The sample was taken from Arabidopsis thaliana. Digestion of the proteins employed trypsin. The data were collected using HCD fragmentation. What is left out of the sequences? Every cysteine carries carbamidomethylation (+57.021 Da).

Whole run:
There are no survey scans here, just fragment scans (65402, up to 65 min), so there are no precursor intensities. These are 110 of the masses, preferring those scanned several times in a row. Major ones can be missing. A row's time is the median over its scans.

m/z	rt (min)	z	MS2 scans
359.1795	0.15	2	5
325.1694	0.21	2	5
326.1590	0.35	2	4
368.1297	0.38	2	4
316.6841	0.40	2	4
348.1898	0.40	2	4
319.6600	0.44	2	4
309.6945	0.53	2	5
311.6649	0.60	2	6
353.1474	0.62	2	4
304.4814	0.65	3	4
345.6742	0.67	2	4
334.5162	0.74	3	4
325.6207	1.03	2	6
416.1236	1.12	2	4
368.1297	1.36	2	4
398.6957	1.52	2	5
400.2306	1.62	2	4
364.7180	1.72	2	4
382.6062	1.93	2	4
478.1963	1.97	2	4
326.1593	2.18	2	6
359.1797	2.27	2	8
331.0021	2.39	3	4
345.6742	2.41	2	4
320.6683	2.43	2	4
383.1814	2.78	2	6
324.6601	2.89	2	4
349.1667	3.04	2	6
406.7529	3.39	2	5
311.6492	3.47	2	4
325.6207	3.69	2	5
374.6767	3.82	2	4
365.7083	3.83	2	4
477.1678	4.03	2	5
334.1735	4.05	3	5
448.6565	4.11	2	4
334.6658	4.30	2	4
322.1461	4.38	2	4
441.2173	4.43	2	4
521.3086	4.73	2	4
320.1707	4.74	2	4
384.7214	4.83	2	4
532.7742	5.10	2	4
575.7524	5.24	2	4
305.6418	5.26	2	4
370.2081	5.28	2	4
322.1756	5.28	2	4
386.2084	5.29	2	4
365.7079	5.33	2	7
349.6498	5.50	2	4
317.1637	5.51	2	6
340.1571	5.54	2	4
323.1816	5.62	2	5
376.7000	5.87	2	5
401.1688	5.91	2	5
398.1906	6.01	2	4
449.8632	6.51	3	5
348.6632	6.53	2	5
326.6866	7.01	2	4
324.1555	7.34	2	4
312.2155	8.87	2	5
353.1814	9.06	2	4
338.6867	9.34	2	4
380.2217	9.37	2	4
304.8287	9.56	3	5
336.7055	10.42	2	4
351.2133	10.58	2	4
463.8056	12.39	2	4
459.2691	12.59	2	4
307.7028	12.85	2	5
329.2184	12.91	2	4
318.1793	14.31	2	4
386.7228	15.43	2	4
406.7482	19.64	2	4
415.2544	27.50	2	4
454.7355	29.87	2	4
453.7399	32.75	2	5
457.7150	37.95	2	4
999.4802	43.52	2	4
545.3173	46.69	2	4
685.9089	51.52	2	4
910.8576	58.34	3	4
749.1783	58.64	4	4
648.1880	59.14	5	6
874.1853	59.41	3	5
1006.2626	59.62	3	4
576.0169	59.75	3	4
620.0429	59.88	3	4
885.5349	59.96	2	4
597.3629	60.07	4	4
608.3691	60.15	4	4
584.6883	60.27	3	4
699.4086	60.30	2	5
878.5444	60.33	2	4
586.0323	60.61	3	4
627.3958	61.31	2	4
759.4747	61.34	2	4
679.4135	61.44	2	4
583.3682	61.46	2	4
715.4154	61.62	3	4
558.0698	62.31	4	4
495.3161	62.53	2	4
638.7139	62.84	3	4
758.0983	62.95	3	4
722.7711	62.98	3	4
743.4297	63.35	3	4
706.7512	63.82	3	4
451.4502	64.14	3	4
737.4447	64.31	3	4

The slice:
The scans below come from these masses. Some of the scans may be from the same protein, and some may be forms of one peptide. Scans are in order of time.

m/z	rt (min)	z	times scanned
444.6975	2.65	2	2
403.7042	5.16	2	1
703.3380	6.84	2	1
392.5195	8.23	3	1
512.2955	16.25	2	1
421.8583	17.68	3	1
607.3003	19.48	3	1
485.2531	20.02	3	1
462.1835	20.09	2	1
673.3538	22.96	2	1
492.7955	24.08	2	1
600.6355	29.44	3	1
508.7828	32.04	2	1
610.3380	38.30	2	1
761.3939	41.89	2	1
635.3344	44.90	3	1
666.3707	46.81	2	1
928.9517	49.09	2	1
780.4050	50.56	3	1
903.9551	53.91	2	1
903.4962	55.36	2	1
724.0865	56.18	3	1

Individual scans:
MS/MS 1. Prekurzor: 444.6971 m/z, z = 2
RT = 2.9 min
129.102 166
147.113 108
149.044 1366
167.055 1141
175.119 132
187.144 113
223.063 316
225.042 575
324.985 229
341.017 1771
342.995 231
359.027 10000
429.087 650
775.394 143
Leading candidate: NCPDPSAK
Est. probability: 0.40
From: Acyl-coenzyme A oxidase 2, peroxisomal (ACX2, O65201), if the peptide is right
Fragment ions: y1-H2O (129.10), y1 (147.11)

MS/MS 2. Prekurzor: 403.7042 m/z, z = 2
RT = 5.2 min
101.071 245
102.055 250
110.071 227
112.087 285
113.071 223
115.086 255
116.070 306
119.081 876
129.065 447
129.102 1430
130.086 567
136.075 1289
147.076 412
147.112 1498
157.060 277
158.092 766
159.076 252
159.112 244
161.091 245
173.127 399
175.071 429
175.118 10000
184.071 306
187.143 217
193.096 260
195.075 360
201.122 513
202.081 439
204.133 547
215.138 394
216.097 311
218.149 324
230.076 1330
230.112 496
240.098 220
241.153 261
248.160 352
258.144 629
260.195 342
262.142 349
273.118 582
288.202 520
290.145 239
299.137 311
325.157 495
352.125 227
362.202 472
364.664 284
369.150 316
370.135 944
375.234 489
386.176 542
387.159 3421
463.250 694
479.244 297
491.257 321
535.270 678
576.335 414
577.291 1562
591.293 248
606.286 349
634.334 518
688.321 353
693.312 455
Leading candidate: TQNTNTK
Est. probability: 0.85
From: hypothetical protein (AT9943_LOCUS18523, A0A7G2FBI7)
Fragment ions: Q immonium (101.07), y1-H2O (129.10), y1-NH3 (130.09), y1 (147.11), b2 (230.11), y2 (248.16), y3 (362.20), y4 (463.25), y5 (577.29), y6-NH3 (688.32)

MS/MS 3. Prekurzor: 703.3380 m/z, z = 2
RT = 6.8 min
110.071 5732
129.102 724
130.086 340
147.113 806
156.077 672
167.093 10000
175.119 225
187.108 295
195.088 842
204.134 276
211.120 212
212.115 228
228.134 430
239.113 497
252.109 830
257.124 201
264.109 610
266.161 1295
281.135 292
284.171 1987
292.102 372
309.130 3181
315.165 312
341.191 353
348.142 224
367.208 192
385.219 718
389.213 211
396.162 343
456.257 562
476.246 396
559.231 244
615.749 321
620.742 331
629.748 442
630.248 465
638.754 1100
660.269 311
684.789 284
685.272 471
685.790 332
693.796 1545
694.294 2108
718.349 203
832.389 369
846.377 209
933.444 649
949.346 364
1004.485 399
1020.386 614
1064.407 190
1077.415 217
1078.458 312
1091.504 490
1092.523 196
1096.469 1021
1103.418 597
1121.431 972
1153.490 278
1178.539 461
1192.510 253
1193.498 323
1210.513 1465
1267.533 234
Leading candidate: AGVSSATNNQSNQK
Est. probability: 0.90
From: Vacuolar protein sorting-associated protein 54, chloroplastic (VPS54, F4JT76)
Fragment ions: y1-H2O (129.10), y1-NH3 (130.09), y1 (147.11), b3 (228.13), b4 (315.17), y3 (389.21), y4 (476.25), y6 (718.35), y7 (832.39), y8 (933.44), y9 (1004.49), y10 (1091.50), y11 (1178.54)

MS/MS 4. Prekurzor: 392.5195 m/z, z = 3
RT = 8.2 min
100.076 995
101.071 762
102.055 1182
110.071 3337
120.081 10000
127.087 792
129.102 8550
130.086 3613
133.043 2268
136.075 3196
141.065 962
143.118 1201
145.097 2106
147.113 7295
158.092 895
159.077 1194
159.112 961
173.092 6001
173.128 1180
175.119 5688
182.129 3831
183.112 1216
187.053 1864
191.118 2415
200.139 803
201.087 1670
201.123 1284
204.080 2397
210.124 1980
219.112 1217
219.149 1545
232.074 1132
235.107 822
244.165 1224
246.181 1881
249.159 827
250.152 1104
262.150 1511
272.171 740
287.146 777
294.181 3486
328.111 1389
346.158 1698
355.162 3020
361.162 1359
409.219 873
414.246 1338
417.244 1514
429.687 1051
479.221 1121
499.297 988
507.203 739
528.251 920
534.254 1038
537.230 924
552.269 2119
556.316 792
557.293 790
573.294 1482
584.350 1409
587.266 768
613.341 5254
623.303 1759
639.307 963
Leading candidate: AFVDSQHESR
Est. probability: 0.99
From: Vacuolar protein sorting-associated protein 54, chloroplastic (VPS54, F4JT76)
Fragment ions: Q immonium (101.07), E immonium (102.06), H immonium (110.07), F immonium (120.08), y1-NH3 (158.09), y1 (175.12), a2 (191.12), b2 (219.11), y2 (262.15), y7^2 (429.69), y8^2 (479.22), y4 (528.25)

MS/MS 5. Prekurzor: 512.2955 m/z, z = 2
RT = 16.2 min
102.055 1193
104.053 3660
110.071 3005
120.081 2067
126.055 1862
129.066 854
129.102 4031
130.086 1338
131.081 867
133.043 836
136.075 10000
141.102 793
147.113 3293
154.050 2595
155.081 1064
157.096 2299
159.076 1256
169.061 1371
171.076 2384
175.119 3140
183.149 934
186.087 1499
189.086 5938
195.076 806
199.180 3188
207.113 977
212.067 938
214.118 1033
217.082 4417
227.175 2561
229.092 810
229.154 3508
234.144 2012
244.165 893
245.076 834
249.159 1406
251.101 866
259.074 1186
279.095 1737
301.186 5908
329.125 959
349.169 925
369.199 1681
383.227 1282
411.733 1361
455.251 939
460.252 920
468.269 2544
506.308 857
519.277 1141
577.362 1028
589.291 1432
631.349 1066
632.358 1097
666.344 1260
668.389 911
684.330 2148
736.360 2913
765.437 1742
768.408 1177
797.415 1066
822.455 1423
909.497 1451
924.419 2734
Leading candidate: LILPTHDSK
Est. probability: 0.98
From: Acyl-coenzyme A oxidase 2, peroxisomal (ACX2, O65201)
Fragment ions: H immonium (110.07), y1-H2O (129.10), y1-NH3 (130.09), y1 (147.11), a2 (199.18), b2 (227.18), y2 (234.14), y3 (349.17), y6 (684.33), y7 (797.42)

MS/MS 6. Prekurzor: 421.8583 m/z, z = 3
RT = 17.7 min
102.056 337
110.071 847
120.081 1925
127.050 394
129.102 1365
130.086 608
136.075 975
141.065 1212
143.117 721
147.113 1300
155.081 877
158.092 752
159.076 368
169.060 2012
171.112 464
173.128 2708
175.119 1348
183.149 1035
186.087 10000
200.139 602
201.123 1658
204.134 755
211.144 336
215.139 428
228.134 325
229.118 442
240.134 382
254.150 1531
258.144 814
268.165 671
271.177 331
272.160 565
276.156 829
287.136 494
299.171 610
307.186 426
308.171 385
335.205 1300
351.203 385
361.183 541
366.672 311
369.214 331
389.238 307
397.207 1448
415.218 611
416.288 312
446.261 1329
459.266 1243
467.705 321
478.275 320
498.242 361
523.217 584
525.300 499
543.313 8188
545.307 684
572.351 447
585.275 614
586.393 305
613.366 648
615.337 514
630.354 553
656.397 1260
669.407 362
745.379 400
Leading candidate: SLESDFSHGER
Est. probability: 0.99
From: Vacuolar protein sorting-associated protein 54, chloroplastic (VPS54, F4JT76)
Fragment ions: E immonium (102.06), H immonium (110.07), F immonium (120.08), y1-NH3 (158.09), a2 (173.13), y1 (175.12), b2 (201.12), y2-NH3 (287.14), y3 (361.18), y6^2 (366.67), y8^2 (467.71), y4 (498.24), y9-H2O^2 (523.22), y5 (585.28)

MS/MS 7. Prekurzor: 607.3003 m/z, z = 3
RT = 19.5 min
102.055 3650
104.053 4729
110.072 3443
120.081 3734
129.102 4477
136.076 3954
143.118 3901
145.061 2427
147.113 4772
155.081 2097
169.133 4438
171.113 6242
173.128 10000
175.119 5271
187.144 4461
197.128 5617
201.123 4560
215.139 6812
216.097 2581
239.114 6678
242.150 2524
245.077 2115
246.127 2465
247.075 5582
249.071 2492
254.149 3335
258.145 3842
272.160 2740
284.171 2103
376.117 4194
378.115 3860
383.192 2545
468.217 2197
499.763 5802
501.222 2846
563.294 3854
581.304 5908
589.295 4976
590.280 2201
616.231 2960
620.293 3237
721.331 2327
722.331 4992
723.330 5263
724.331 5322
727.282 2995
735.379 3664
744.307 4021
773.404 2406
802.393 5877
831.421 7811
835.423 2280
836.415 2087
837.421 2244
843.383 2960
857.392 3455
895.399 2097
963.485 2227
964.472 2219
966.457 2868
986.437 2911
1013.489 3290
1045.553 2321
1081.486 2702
Leading candidate: THQTLPGVEIQDCGHK
Est. probability: 0.99
From: Acyl-coenzyme A oxidase 2, peroxisomal (ACX2, O65201)
Fragment ions: E immonium (102.06), H immonium (110.07), y1-H2O (129.10), y1 (147.11), b2 (239.11), int. PGV (254.15), y2 (284.17), int. PGVE (383.19), b4 (468.22), y4 (501.22), b5-H2O (563.29), b5 (581.30), y11^2 (620.29), y6-NH3 (727.28), b7 (735.38), y6 (744.31), y7 (857.39), b9 (963.49), y8 (986.44)

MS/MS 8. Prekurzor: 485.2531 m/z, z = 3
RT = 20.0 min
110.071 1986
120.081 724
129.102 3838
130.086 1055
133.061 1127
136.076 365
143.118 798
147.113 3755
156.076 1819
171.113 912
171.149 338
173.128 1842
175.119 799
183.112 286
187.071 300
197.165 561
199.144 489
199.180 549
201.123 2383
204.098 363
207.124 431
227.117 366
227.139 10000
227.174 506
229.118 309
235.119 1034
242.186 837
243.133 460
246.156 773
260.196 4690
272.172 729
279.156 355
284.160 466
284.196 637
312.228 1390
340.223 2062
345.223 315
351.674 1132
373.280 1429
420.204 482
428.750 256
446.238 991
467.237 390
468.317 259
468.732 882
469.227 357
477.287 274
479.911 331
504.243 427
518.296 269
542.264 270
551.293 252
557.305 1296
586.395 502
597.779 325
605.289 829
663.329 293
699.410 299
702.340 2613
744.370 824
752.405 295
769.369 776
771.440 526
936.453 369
Leading candidate: KIEFPHPTEEAR
Est. probability: 0.99
From: 26S proteasome regulatory subunit 6A homolog A (RPT5A, Q9SEI2) (or a close relative)
Fragment ions: H immonium (110.07), F immonium (120.08), y1 (175.12), b2 (242.19), y2 (246.16), y6^2 (351.67), y7^2 (420.20), y8^2 (468.73), y4 (504.24), b4 (518.30), y9^2 (542.26), y10-H2O^2 (597.78), y5 (605.29), y11^2 (663.33), y6 (702.34), b6 (752.41), y8 (936.45)

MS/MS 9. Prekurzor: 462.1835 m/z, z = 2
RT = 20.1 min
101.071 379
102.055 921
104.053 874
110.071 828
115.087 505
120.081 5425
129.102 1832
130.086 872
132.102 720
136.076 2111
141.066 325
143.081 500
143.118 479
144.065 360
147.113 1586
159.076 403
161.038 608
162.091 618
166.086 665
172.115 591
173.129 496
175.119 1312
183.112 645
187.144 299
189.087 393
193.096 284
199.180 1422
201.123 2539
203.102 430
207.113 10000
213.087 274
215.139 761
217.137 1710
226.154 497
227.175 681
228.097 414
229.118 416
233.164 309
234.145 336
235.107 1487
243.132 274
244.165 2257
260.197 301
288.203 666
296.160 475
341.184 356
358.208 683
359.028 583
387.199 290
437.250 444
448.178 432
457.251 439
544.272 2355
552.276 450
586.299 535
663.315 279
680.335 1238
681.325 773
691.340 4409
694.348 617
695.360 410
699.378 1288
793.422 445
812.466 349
Leading candidate: no confident match

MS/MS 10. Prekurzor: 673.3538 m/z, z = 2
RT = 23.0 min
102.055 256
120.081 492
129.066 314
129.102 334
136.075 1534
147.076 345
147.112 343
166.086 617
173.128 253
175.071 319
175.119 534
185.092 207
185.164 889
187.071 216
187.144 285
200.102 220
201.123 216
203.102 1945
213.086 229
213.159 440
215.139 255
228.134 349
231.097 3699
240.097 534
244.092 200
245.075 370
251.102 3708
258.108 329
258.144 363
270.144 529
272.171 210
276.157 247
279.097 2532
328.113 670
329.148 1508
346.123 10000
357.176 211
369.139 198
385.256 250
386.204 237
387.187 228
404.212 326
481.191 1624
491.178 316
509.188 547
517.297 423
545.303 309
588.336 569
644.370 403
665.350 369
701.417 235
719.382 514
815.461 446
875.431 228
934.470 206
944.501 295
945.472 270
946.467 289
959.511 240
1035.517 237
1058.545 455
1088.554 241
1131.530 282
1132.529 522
Leading candidate: SSLNENLALQEK
Est. probability: 0.90
From: Vacuolar protein sorting-associated protein 54, chloroplastic (VPS54, F4JT76)
Fragment ions: E immonium (102.06), y1-H2O (129.10), a2 (147.08), y1 (147.11), b2 (175.07), y2-H2O (258.14), b3-H2O (270.14), y2 (276.16), y3-H2O (386.20), y3-NH3 (387.19), y3 (404.21), y4 (517.30), y5 (588.34), y6 (701.42), y7 (815.46), y8 (944.50), y9 (1058.55)

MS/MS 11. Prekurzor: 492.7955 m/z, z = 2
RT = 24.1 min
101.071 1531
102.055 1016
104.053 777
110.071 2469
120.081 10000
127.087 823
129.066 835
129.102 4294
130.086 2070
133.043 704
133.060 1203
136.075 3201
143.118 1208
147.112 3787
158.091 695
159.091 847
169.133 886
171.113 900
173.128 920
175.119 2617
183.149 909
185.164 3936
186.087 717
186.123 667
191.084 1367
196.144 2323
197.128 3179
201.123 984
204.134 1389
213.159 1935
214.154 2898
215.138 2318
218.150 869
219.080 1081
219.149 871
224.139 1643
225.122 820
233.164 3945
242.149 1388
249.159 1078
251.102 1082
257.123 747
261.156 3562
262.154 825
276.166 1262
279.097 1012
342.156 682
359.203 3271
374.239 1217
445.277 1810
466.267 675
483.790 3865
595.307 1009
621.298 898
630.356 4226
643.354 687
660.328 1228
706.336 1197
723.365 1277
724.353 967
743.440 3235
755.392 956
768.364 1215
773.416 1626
Leading candidate: QLLGQALGGK
Est. probability: 0.99
From: Carbamoyl phosphate synthase small chain, chloroplastic (CARA, Q9LVW7)
Fragment ions: a1 (101.07), y1-H2O (129.10), y1-NH3 (130.09), y1 (147.11), y2-H2O (186.12), y2 (204.13), a2 (214.15), b2-H2O (224.14), b2-NH3 (225.12), b2 (242.15), int. GQA (257.12), y3 (261.16), y4 (374.24), y5 (445.28), p-H2O^2 (483.79), y7 (630.36), y8 (743.44)

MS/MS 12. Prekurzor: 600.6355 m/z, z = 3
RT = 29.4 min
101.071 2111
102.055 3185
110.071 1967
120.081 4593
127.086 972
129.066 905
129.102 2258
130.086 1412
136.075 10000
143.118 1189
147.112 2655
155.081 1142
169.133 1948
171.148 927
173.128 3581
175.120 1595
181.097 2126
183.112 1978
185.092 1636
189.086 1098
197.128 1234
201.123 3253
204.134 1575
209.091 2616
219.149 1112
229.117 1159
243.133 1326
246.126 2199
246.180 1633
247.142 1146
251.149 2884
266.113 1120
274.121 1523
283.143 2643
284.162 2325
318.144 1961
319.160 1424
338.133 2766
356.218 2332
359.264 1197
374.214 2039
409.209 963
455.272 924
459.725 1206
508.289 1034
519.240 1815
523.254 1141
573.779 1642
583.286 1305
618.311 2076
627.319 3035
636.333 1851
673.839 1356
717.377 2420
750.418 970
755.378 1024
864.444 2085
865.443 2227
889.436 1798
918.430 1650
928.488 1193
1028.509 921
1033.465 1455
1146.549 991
Leading candidate: QPEVSILDYQSQQHK
Est. probability: 0.99
From: Acyl-coenzyme A oxidase 2, peroxisomal (ACX2, O65201)
Fragment ions: a1 (101.07), E immonium (102.06), H immonium (110.07), y1-H2O (129.10), y1-NH3 (130.09), Y immonium (136.08), y1 (147.11), b2-NH3 (209.09), b3-NH3 (338.13), y7^2 (459.73), b5-H2O (523.25), y9^2 (573.78), y5 (627.32), b6-H2O (636.33), y11^2 (673.84), y6 (755.38), b8-H2O (864.44), b8-H2O iso1 (865.44), y8 (1033.47), y9 (1146.55)
Probable co-eluting peptide: TTVITQGADPVVVAEDGK, charge 3, m/z 600.65; its peaks: y2 (204.13), y3 (319.16), y5 (519.24), y6 (618.31), y7 (717.38)

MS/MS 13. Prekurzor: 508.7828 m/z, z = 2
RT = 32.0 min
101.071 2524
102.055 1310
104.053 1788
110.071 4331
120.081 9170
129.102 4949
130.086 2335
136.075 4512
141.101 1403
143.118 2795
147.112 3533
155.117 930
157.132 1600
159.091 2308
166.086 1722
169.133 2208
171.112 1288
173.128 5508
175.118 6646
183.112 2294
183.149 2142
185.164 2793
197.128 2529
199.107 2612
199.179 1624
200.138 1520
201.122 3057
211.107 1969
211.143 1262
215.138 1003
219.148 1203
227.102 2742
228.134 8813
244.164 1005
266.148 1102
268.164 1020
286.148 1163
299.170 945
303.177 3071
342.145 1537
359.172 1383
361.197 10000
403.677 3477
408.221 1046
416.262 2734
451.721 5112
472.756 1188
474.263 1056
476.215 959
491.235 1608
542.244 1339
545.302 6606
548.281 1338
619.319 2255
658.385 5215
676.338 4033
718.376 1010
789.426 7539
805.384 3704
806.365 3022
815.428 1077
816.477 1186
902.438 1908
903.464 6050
Leading candidate: INMLELQR
Est. probability: 0.99
From: Vacuolar protein sorting-associated protein 54, chloroplastic (VPS54, F4JT76)
Fragment ions: Q immonium (101.07), E immonium (102.06), M immonium (104.05), y1 (175.12), a2 (200.14), b2-NH3 (211.11), b2 (228.13), y2-NH3 (286.15), y2 (303.18), b3-NH3 (342.15), b3 (359.17), y3 (416.26), y4 (545.30), y5 (658.39), y6 (789.43), y7 (903.46)

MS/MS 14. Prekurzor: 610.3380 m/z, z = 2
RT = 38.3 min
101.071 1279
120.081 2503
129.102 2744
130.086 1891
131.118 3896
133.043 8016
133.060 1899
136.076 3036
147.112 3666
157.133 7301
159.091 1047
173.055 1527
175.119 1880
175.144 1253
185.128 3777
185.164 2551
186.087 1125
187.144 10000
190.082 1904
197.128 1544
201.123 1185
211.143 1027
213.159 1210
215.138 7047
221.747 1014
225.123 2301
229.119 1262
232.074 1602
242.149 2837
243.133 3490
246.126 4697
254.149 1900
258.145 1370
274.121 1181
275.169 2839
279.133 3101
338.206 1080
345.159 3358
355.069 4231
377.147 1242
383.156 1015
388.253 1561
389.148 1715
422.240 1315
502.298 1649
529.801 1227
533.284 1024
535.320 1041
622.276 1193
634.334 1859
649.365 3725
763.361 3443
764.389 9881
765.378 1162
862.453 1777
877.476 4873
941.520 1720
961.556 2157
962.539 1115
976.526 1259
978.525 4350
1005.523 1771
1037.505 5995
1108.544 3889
Leading candidate: LQGDASILFGAK
Est. probability: 0.90
From: hypothetical protein (AT9943_LOCUS18523, A0A7G2FBI7)
Fragment ions: Q immonium (101.07), F immonium (120.08), y1-H2O (129.10), y1-NH3 (130.09), y1 (147.11), y2-NH3 (201.12), b2-NH3 (225.12), b2 (242.15), y3-NH3 (258.15), y3 (275.17), y4 (422.24), y5 (535.32), y10 (978.53)
Probable co-eluting peptide: IACLDFNLQK, charge 2, m/z 611.32; its peaks: b2 (185.13), b3 (345.16), y3 (388.25), y4 (502.30), y5 (649.37), y6 (764.39), y7 (877.48), y8 (1037.51), y9 (1108.54)

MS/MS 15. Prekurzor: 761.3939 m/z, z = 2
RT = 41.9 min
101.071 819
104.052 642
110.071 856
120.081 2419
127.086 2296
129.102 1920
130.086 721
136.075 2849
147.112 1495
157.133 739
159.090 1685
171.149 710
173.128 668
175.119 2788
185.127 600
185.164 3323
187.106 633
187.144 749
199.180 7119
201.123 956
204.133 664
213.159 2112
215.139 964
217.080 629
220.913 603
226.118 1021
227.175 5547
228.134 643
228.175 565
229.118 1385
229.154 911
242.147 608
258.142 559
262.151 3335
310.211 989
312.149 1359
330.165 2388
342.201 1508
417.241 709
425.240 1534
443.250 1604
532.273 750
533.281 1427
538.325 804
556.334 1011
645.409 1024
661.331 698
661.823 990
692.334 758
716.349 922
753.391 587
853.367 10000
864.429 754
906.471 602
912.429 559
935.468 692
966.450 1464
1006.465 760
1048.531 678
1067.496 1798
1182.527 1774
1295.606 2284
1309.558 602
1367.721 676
Leading candidate: LILDTLPSEYDSR
Est. probability: 0.99
From: 26S proteasome regulatory subunit 6A homolog A (RPT5A, Q9SEI2) (or a close relative)
Fragment ions: Y immonium (136.08), y1 (175.12), int. TL-CO (187.14), a2 (199.18), int. LD-CO (201.12), int. TL (215.14), int. DT (217.08), b2 (227.18), int. LD (229.12), y2 (262.15), int. LDT (330.17), int. ILD (342.20), int. ILDT (443.25), b5-H2O (538.33), b5 (556.33), y7 (853.37), y8 (966.45), y9 (1067.50), y10 (1182.53), y11 (1295.61)

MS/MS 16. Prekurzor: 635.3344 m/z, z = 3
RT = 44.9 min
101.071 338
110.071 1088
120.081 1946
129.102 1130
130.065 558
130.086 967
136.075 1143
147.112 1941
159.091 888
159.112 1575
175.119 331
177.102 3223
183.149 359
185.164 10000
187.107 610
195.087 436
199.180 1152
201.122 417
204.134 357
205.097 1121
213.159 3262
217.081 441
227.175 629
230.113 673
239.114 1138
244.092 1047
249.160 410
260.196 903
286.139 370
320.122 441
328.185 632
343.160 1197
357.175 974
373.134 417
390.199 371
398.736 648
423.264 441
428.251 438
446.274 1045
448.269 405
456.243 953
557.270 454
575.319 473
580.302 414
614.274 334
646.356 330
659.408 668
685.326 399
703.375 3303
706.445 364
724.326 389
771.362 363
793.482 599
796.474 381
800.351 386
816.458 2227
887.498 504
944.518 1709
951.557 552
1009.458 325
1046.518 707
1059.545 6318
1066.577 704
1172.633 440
Leading candidate: THDEQLVADVHALSAGLK
Est. probability: 0.90
From: Acyl-coenzyme A oxidase 2, peroxisomal (ACX2, O65201)
Fragment ions: Q immonium (101.07), H immonium (110.07), y1-H2O (129.10), y1-NH3 (130.09), y1 (147.11), y3^2 (159.11), b2 (239.11), y2 (260.20), y8^2 (398.74), y9^2 (448.27), y7 (659.41), b6 (724.33), b9 (1009.46)

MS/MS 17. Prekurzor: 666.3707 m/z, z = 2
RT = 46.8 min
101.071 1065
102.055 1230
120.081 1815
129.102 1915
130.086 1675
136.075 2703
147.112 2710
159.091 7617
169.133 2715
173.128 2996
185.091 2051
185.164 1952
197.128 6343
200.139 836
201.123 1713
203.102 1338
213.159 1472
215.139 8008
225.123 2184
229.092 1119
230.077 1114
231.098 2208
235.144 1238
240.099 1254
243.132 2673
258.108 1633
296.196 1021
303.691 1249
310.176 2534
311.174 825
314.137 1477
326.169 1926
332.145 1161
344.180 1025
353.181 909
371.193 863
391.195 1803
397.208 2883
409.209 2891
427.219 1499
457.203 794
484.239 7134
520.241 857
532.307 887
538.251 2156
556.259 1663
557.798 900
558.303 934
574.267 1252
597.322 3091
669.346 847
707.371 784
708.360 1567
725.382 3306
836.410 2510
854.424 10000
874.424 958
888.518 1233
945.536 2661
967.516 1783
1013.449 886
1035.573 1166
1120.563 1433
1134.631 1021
Leading candidate: SLWGGSVINLGTK
Est. probability: 0.85
From: Acyl-coenzyme A oxidase 2, peroxisomal (ACX2, O65201)
Fragment ions: y1-H2O (129.10), y1-NH3 (130.09), y1 (147.11), W immonium (159.09), a2 (173.13), b2 (201.12), y5 (532.31), y11-NH3^2 (557.80), y11-NH3^2 iso1 (558.30), y9 (888.52), y10 (945.54)

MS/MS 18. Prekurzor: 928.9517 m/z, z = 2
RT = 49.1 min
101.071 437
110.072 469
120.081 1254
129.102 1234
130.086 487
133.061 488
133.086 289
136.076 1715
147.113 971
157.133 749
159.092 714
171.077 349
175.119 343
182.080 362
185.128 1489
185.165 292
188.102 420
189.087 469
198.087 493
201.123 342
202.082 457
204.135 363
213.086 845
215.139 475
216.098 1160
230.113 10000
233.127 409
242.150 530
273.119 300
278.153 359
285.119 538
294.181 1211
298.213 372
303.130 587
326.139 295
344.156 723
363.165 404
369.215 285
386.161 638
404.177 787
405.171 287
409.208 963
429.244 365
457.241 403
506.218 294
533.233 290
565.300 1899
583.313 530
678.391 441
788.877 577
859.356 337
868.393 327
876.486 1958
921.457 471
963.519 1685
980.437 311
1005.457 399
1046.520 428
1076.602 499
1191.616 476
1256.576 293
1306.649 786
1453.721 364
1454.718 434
Leading candidate: TSNTFDDLSPTIGVDFK
Est. probability: 0.99
From: Ras-related protein RABC1 (RABC1, O23657)
Fragment ions: F immonium (120.08), y1-H2O (129.10), y1-NH3 (130.09), y1 (147.11), b2-H2O (171.08), b2 (189.09), b3-H2O (285.12), y2 (294.18), b3 (303.13), int. NTF (363.17), int. PTIG (369.22), b4-H2O (386.16), b4 (404.18), y3 (409.21), b5-H2O (533.23), y5 (565.30), int. PTIGVD (583.31), y6 (678.39), y8 (876.49), y9 (963.52), y10 (1076.60), y11 (1191.62), y12 (1306.65), y13 (1453.72), y13 iso1 (1454.72)

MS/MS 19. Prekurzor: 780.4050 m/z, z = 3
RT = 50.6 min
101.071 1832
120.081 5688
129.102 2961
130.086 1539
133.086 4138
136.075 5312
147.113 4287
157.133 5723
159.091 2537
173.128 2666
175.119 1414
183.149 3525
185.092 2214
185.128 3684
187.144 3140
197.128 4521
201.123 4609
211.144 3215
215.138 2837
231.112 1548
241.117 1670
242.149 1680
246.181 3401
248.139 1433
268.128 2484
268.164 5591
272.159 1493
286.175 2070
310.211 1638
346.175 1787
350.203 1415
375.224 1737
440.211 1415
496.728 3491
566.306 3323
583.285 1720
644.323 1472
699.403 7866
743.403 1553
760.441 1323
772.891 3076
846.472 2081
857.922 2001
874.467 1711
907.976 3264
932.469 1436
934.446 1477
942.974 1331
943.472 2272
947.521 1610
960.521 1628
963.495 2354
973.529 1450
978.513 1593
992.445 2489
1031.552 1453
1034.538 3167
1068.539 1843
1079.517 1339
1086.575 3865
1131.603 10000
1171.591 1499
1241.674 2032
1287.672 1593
Leading candidate: LSSYGCQITVVPSTFPAAEALK
Est. probability: 0.90
From: Carbamoyl phosphate synthase small chain, chloroplastic (CARA, Q9LVW7)
Fragment ions: Q immonium (101.07), F immonium (120.08), y1-H2O (129.10), y1-NH3 (130.09), Y immonium (136.08), y1 (147.11), a2 (173.13), b2 (201.12), int. TFP (346.18), y7^2 (350.20), int. PAAEA (440.21), y11^2 (566.31), y7 (699.40), y8 (846.47), y17-NH3^2 (907.98), y9 (947.52), b9-H2O (992.45), y11 (1131.60)

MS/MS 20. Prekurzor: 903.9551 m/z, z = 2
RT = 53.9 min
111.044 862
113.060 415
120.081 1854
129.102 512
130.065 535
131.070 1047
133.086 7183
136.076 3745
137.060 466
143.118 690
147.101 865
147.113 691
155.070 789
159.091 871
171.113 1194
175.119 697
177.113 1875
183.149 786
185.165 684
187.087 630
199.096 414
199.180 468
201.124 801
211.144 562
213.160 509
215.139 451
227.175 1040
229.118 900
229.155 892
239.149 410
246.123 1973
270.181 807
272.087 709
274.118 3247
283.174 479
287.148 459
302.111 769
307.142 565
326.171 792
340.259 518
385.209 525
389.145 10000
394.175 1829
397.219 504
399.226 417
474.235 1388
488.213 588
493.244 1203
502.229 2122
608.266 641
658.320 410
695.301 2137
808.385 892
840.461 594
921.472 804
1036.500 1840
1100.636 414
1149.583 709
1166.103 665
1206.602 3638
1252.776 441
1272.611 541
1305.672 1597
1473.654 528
Leading candidate: SWDIVGIDLISDVSCK
Est. probability: 0.98
From: Carbamoyl phosphate synthase small chain, chloroplastic (CARA, Q9LVW7)
Fragment ions: y1-H2O (129.10), int. GI-CO (143.12), y1 (147.11), W immonium (159.09), int. GI (171.11), int. IV-CO (185.17), int. LI-CO (199.18), int. IS (201.12), int. IV (213.16), int. LI (227.18), int. DI (229.12), a2 (246.12), int. IVG (270.18), b2 (274.12), int. WD (302.11), y2 (307.14), int. DIVG (385.21), b3 (389.15), y3 (394.18), int. GIDL (399.23), a4 (474.24), y4 (493.24), b4 (502.23), y5 (608.27), b6 (658.32), y6 (695.30), y7 (808.39), y8 (921.47), y9 (1036.50), y10 (1149.58), y11 (1206.60), y12 (1305.67)

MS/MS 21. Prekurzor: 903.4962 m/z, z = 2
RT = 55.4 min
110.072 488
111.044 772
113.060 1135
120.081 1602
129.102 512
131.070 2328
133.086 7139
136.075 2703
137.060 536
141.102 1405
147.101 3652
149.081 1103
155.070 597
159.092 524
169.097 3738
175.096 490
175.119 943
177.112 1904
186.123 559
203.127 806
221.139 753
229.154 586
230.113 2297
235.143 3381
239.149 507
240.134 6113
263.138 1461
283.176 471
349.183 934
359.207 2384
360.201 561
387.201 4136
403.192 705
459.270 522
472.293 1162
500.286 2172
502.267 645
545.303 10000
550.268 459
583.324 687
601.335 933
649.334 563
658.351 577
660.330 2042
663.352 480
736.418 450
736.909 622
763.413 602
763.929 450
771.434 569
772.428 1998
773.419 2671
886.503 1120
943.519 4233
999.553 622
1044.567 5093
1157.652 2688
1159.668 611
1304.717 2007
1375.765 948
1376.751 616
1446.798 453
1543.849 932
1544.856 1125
Leading candidate: YVPAAFLTGLLDPVSSR
Est. probability: 0.99
From: hypothetical protein (AT9943_LOCUS5496, A0A7G2E7B3)
Fragment ions: F immonium (120.08), Y immonium (136.08), int. PA-CO (141.10), int. PA (169.10), y1 (175.12), a2 (235.14), int. PAA (240.13), b2 (263.14), y3 (349.18), int. PAAF (387.20), int. PAAFL (500.29), b5 (502.27), y5 (545.30), int. PAAFLT (601.34), b6 (649.33), y6 (660.33), y15-H2O^2 (763.41), y15^2 (772.43), y7 (773.42), y8 (886.50), y9 (943.52), y10 (1044.57), y11 (1157.65), y12 (1304.72), y13 (1375.77), y14 (1446.80), y15 (1543.85), y15 iso1 (1544.86)

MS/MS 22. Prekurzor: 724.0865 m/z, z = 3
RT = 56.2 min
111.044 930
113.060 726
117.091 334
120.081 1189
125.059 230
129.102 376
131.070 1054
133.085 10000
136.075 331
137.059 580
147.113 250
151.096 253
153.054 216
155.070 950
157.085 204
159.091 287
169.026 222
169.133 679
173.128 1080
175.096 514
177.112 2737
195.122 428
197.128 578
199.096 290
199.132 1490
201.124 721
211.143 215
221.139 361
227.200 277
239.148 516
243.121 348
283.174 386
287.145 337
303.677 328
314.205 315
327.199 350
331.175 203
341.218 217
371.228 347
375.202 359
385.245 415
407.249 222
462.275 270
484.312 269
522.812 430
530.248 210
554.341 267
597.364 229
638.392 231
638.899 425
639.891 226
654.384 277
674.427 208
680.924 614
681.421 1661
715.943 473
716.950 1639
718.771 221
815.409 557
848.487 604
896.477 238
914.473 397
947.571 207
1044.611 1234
Leading candidate: TVLAVTDDVVLPVSSVLAIMK
Est. probability: 0.99
From: Anamorsin homolog (At5g18400, Q8L7Z3)
Fragment ions: y1-H2O (129.10), y1 (147.11), a2 (173.13), b2 (201.12), b3 (314.21), b4 (385.25), y4 (462.28), b5 (484.31), y10^2 (522.81), y6 (674.43), b8 (815.41), y8 (848.49), b9-H2O (896.48), b9 (914.47), y9 (947.57), y10 (1044.61)

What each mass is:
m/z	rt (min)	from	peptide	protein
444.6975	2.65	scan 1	NCPDPSAK (only a guess)	ACX2, if the peptide is right
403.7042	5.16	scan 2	TQNTNTK	hypothetical protein (A0A7G2FBI7)
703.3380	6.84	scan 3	AGVSSATNNQSNQK	VPS54
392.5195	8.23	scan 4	AFVDSQHESR	VPS54
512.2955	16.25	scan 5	LILPTHDSK	ACX2
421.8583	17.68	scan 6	SLESDFSHGER	VPS54
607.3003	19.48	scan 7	THQTLPGVEIQDCGHK	ACX2
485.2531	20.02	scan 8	KIEFPHPTEEAR	RPT5A (or a close relative)
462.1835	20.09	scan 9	unlabelled	-
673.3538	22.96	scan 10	SSLNENLALQEK	VPS54
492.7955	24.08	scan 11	QLLGQALGGK	CARA
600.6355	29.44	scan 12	QPEVSILDYQSQQHK	ACX2
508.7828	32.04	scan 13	INMLELQR	VPS54
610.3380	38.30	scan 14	LQGDASILFGAK	hypothetical protein (A0A7G2FBI7)
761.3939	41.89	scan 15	LILDTLPSEYDSR	RPT5A (or a close relative)
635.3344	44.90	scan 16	THDEQLVADVHALSAGLK	ACX2
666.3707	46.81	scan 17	SLWGGSVINLGTK	ACX2
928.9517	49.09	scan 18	TSNTFDDLSPTIGVDFK	RABC1
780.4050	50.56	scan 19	LSSYGCQITVVPSTFPAAEALK	CARA
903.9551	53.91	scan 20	SWDIVGIDLISDVSCK	CARA
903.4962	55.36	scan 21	YVPAAFLTGLLDPVSSR	hypothetical protein (A0A7G2E7B3)
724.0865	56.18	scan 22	TVLAVTDDVVLPVSSVLAIMK	At5g18400

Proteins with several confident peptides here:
- Scans 2 and 14: 2 peptides of hypothetical protein (AT9943_LOCUS18523, A0A7G2FBI7). These scans cover residues 363-369 and 598-609 of its 793 residues.
- Scans 3, 4, 6, 10 and 13: 5 peptides of Vacuolar protein sorting-associated protein 54, chloroplastic (VPS54, F4JT76). These scans cover residues 170-181, 254-261, 428-438, 634-643 and 745-758 of its 1034 residues.
- Scans 5, 7, 12, 16 and 17: 5 peptides of Acyl-coenzyme A oxidase 2, peroxisomal (ACX2, O65201). These scans cover residues 152-164, 240-248, 267-282, 373-387 and 415-432 of its 692 residues. Scan 1 may belong here too.
- Scans 8 and 15: 2 peptides of 26S proteasome regulatory subunit 6A homolog A (RPT5A, Q9SEI2). These scans cover residues 144-156 and 336-347 of its 424 residues. Each could also come from a close relative.
- Scans 11, 19 and 20: 3 peptides of Carbamoyl phosphate synthase small chain, chloroplastic (CARA, Q9LVW7). These scans cover residues 202-217, 259-280 and 322-331 of its 430 residues.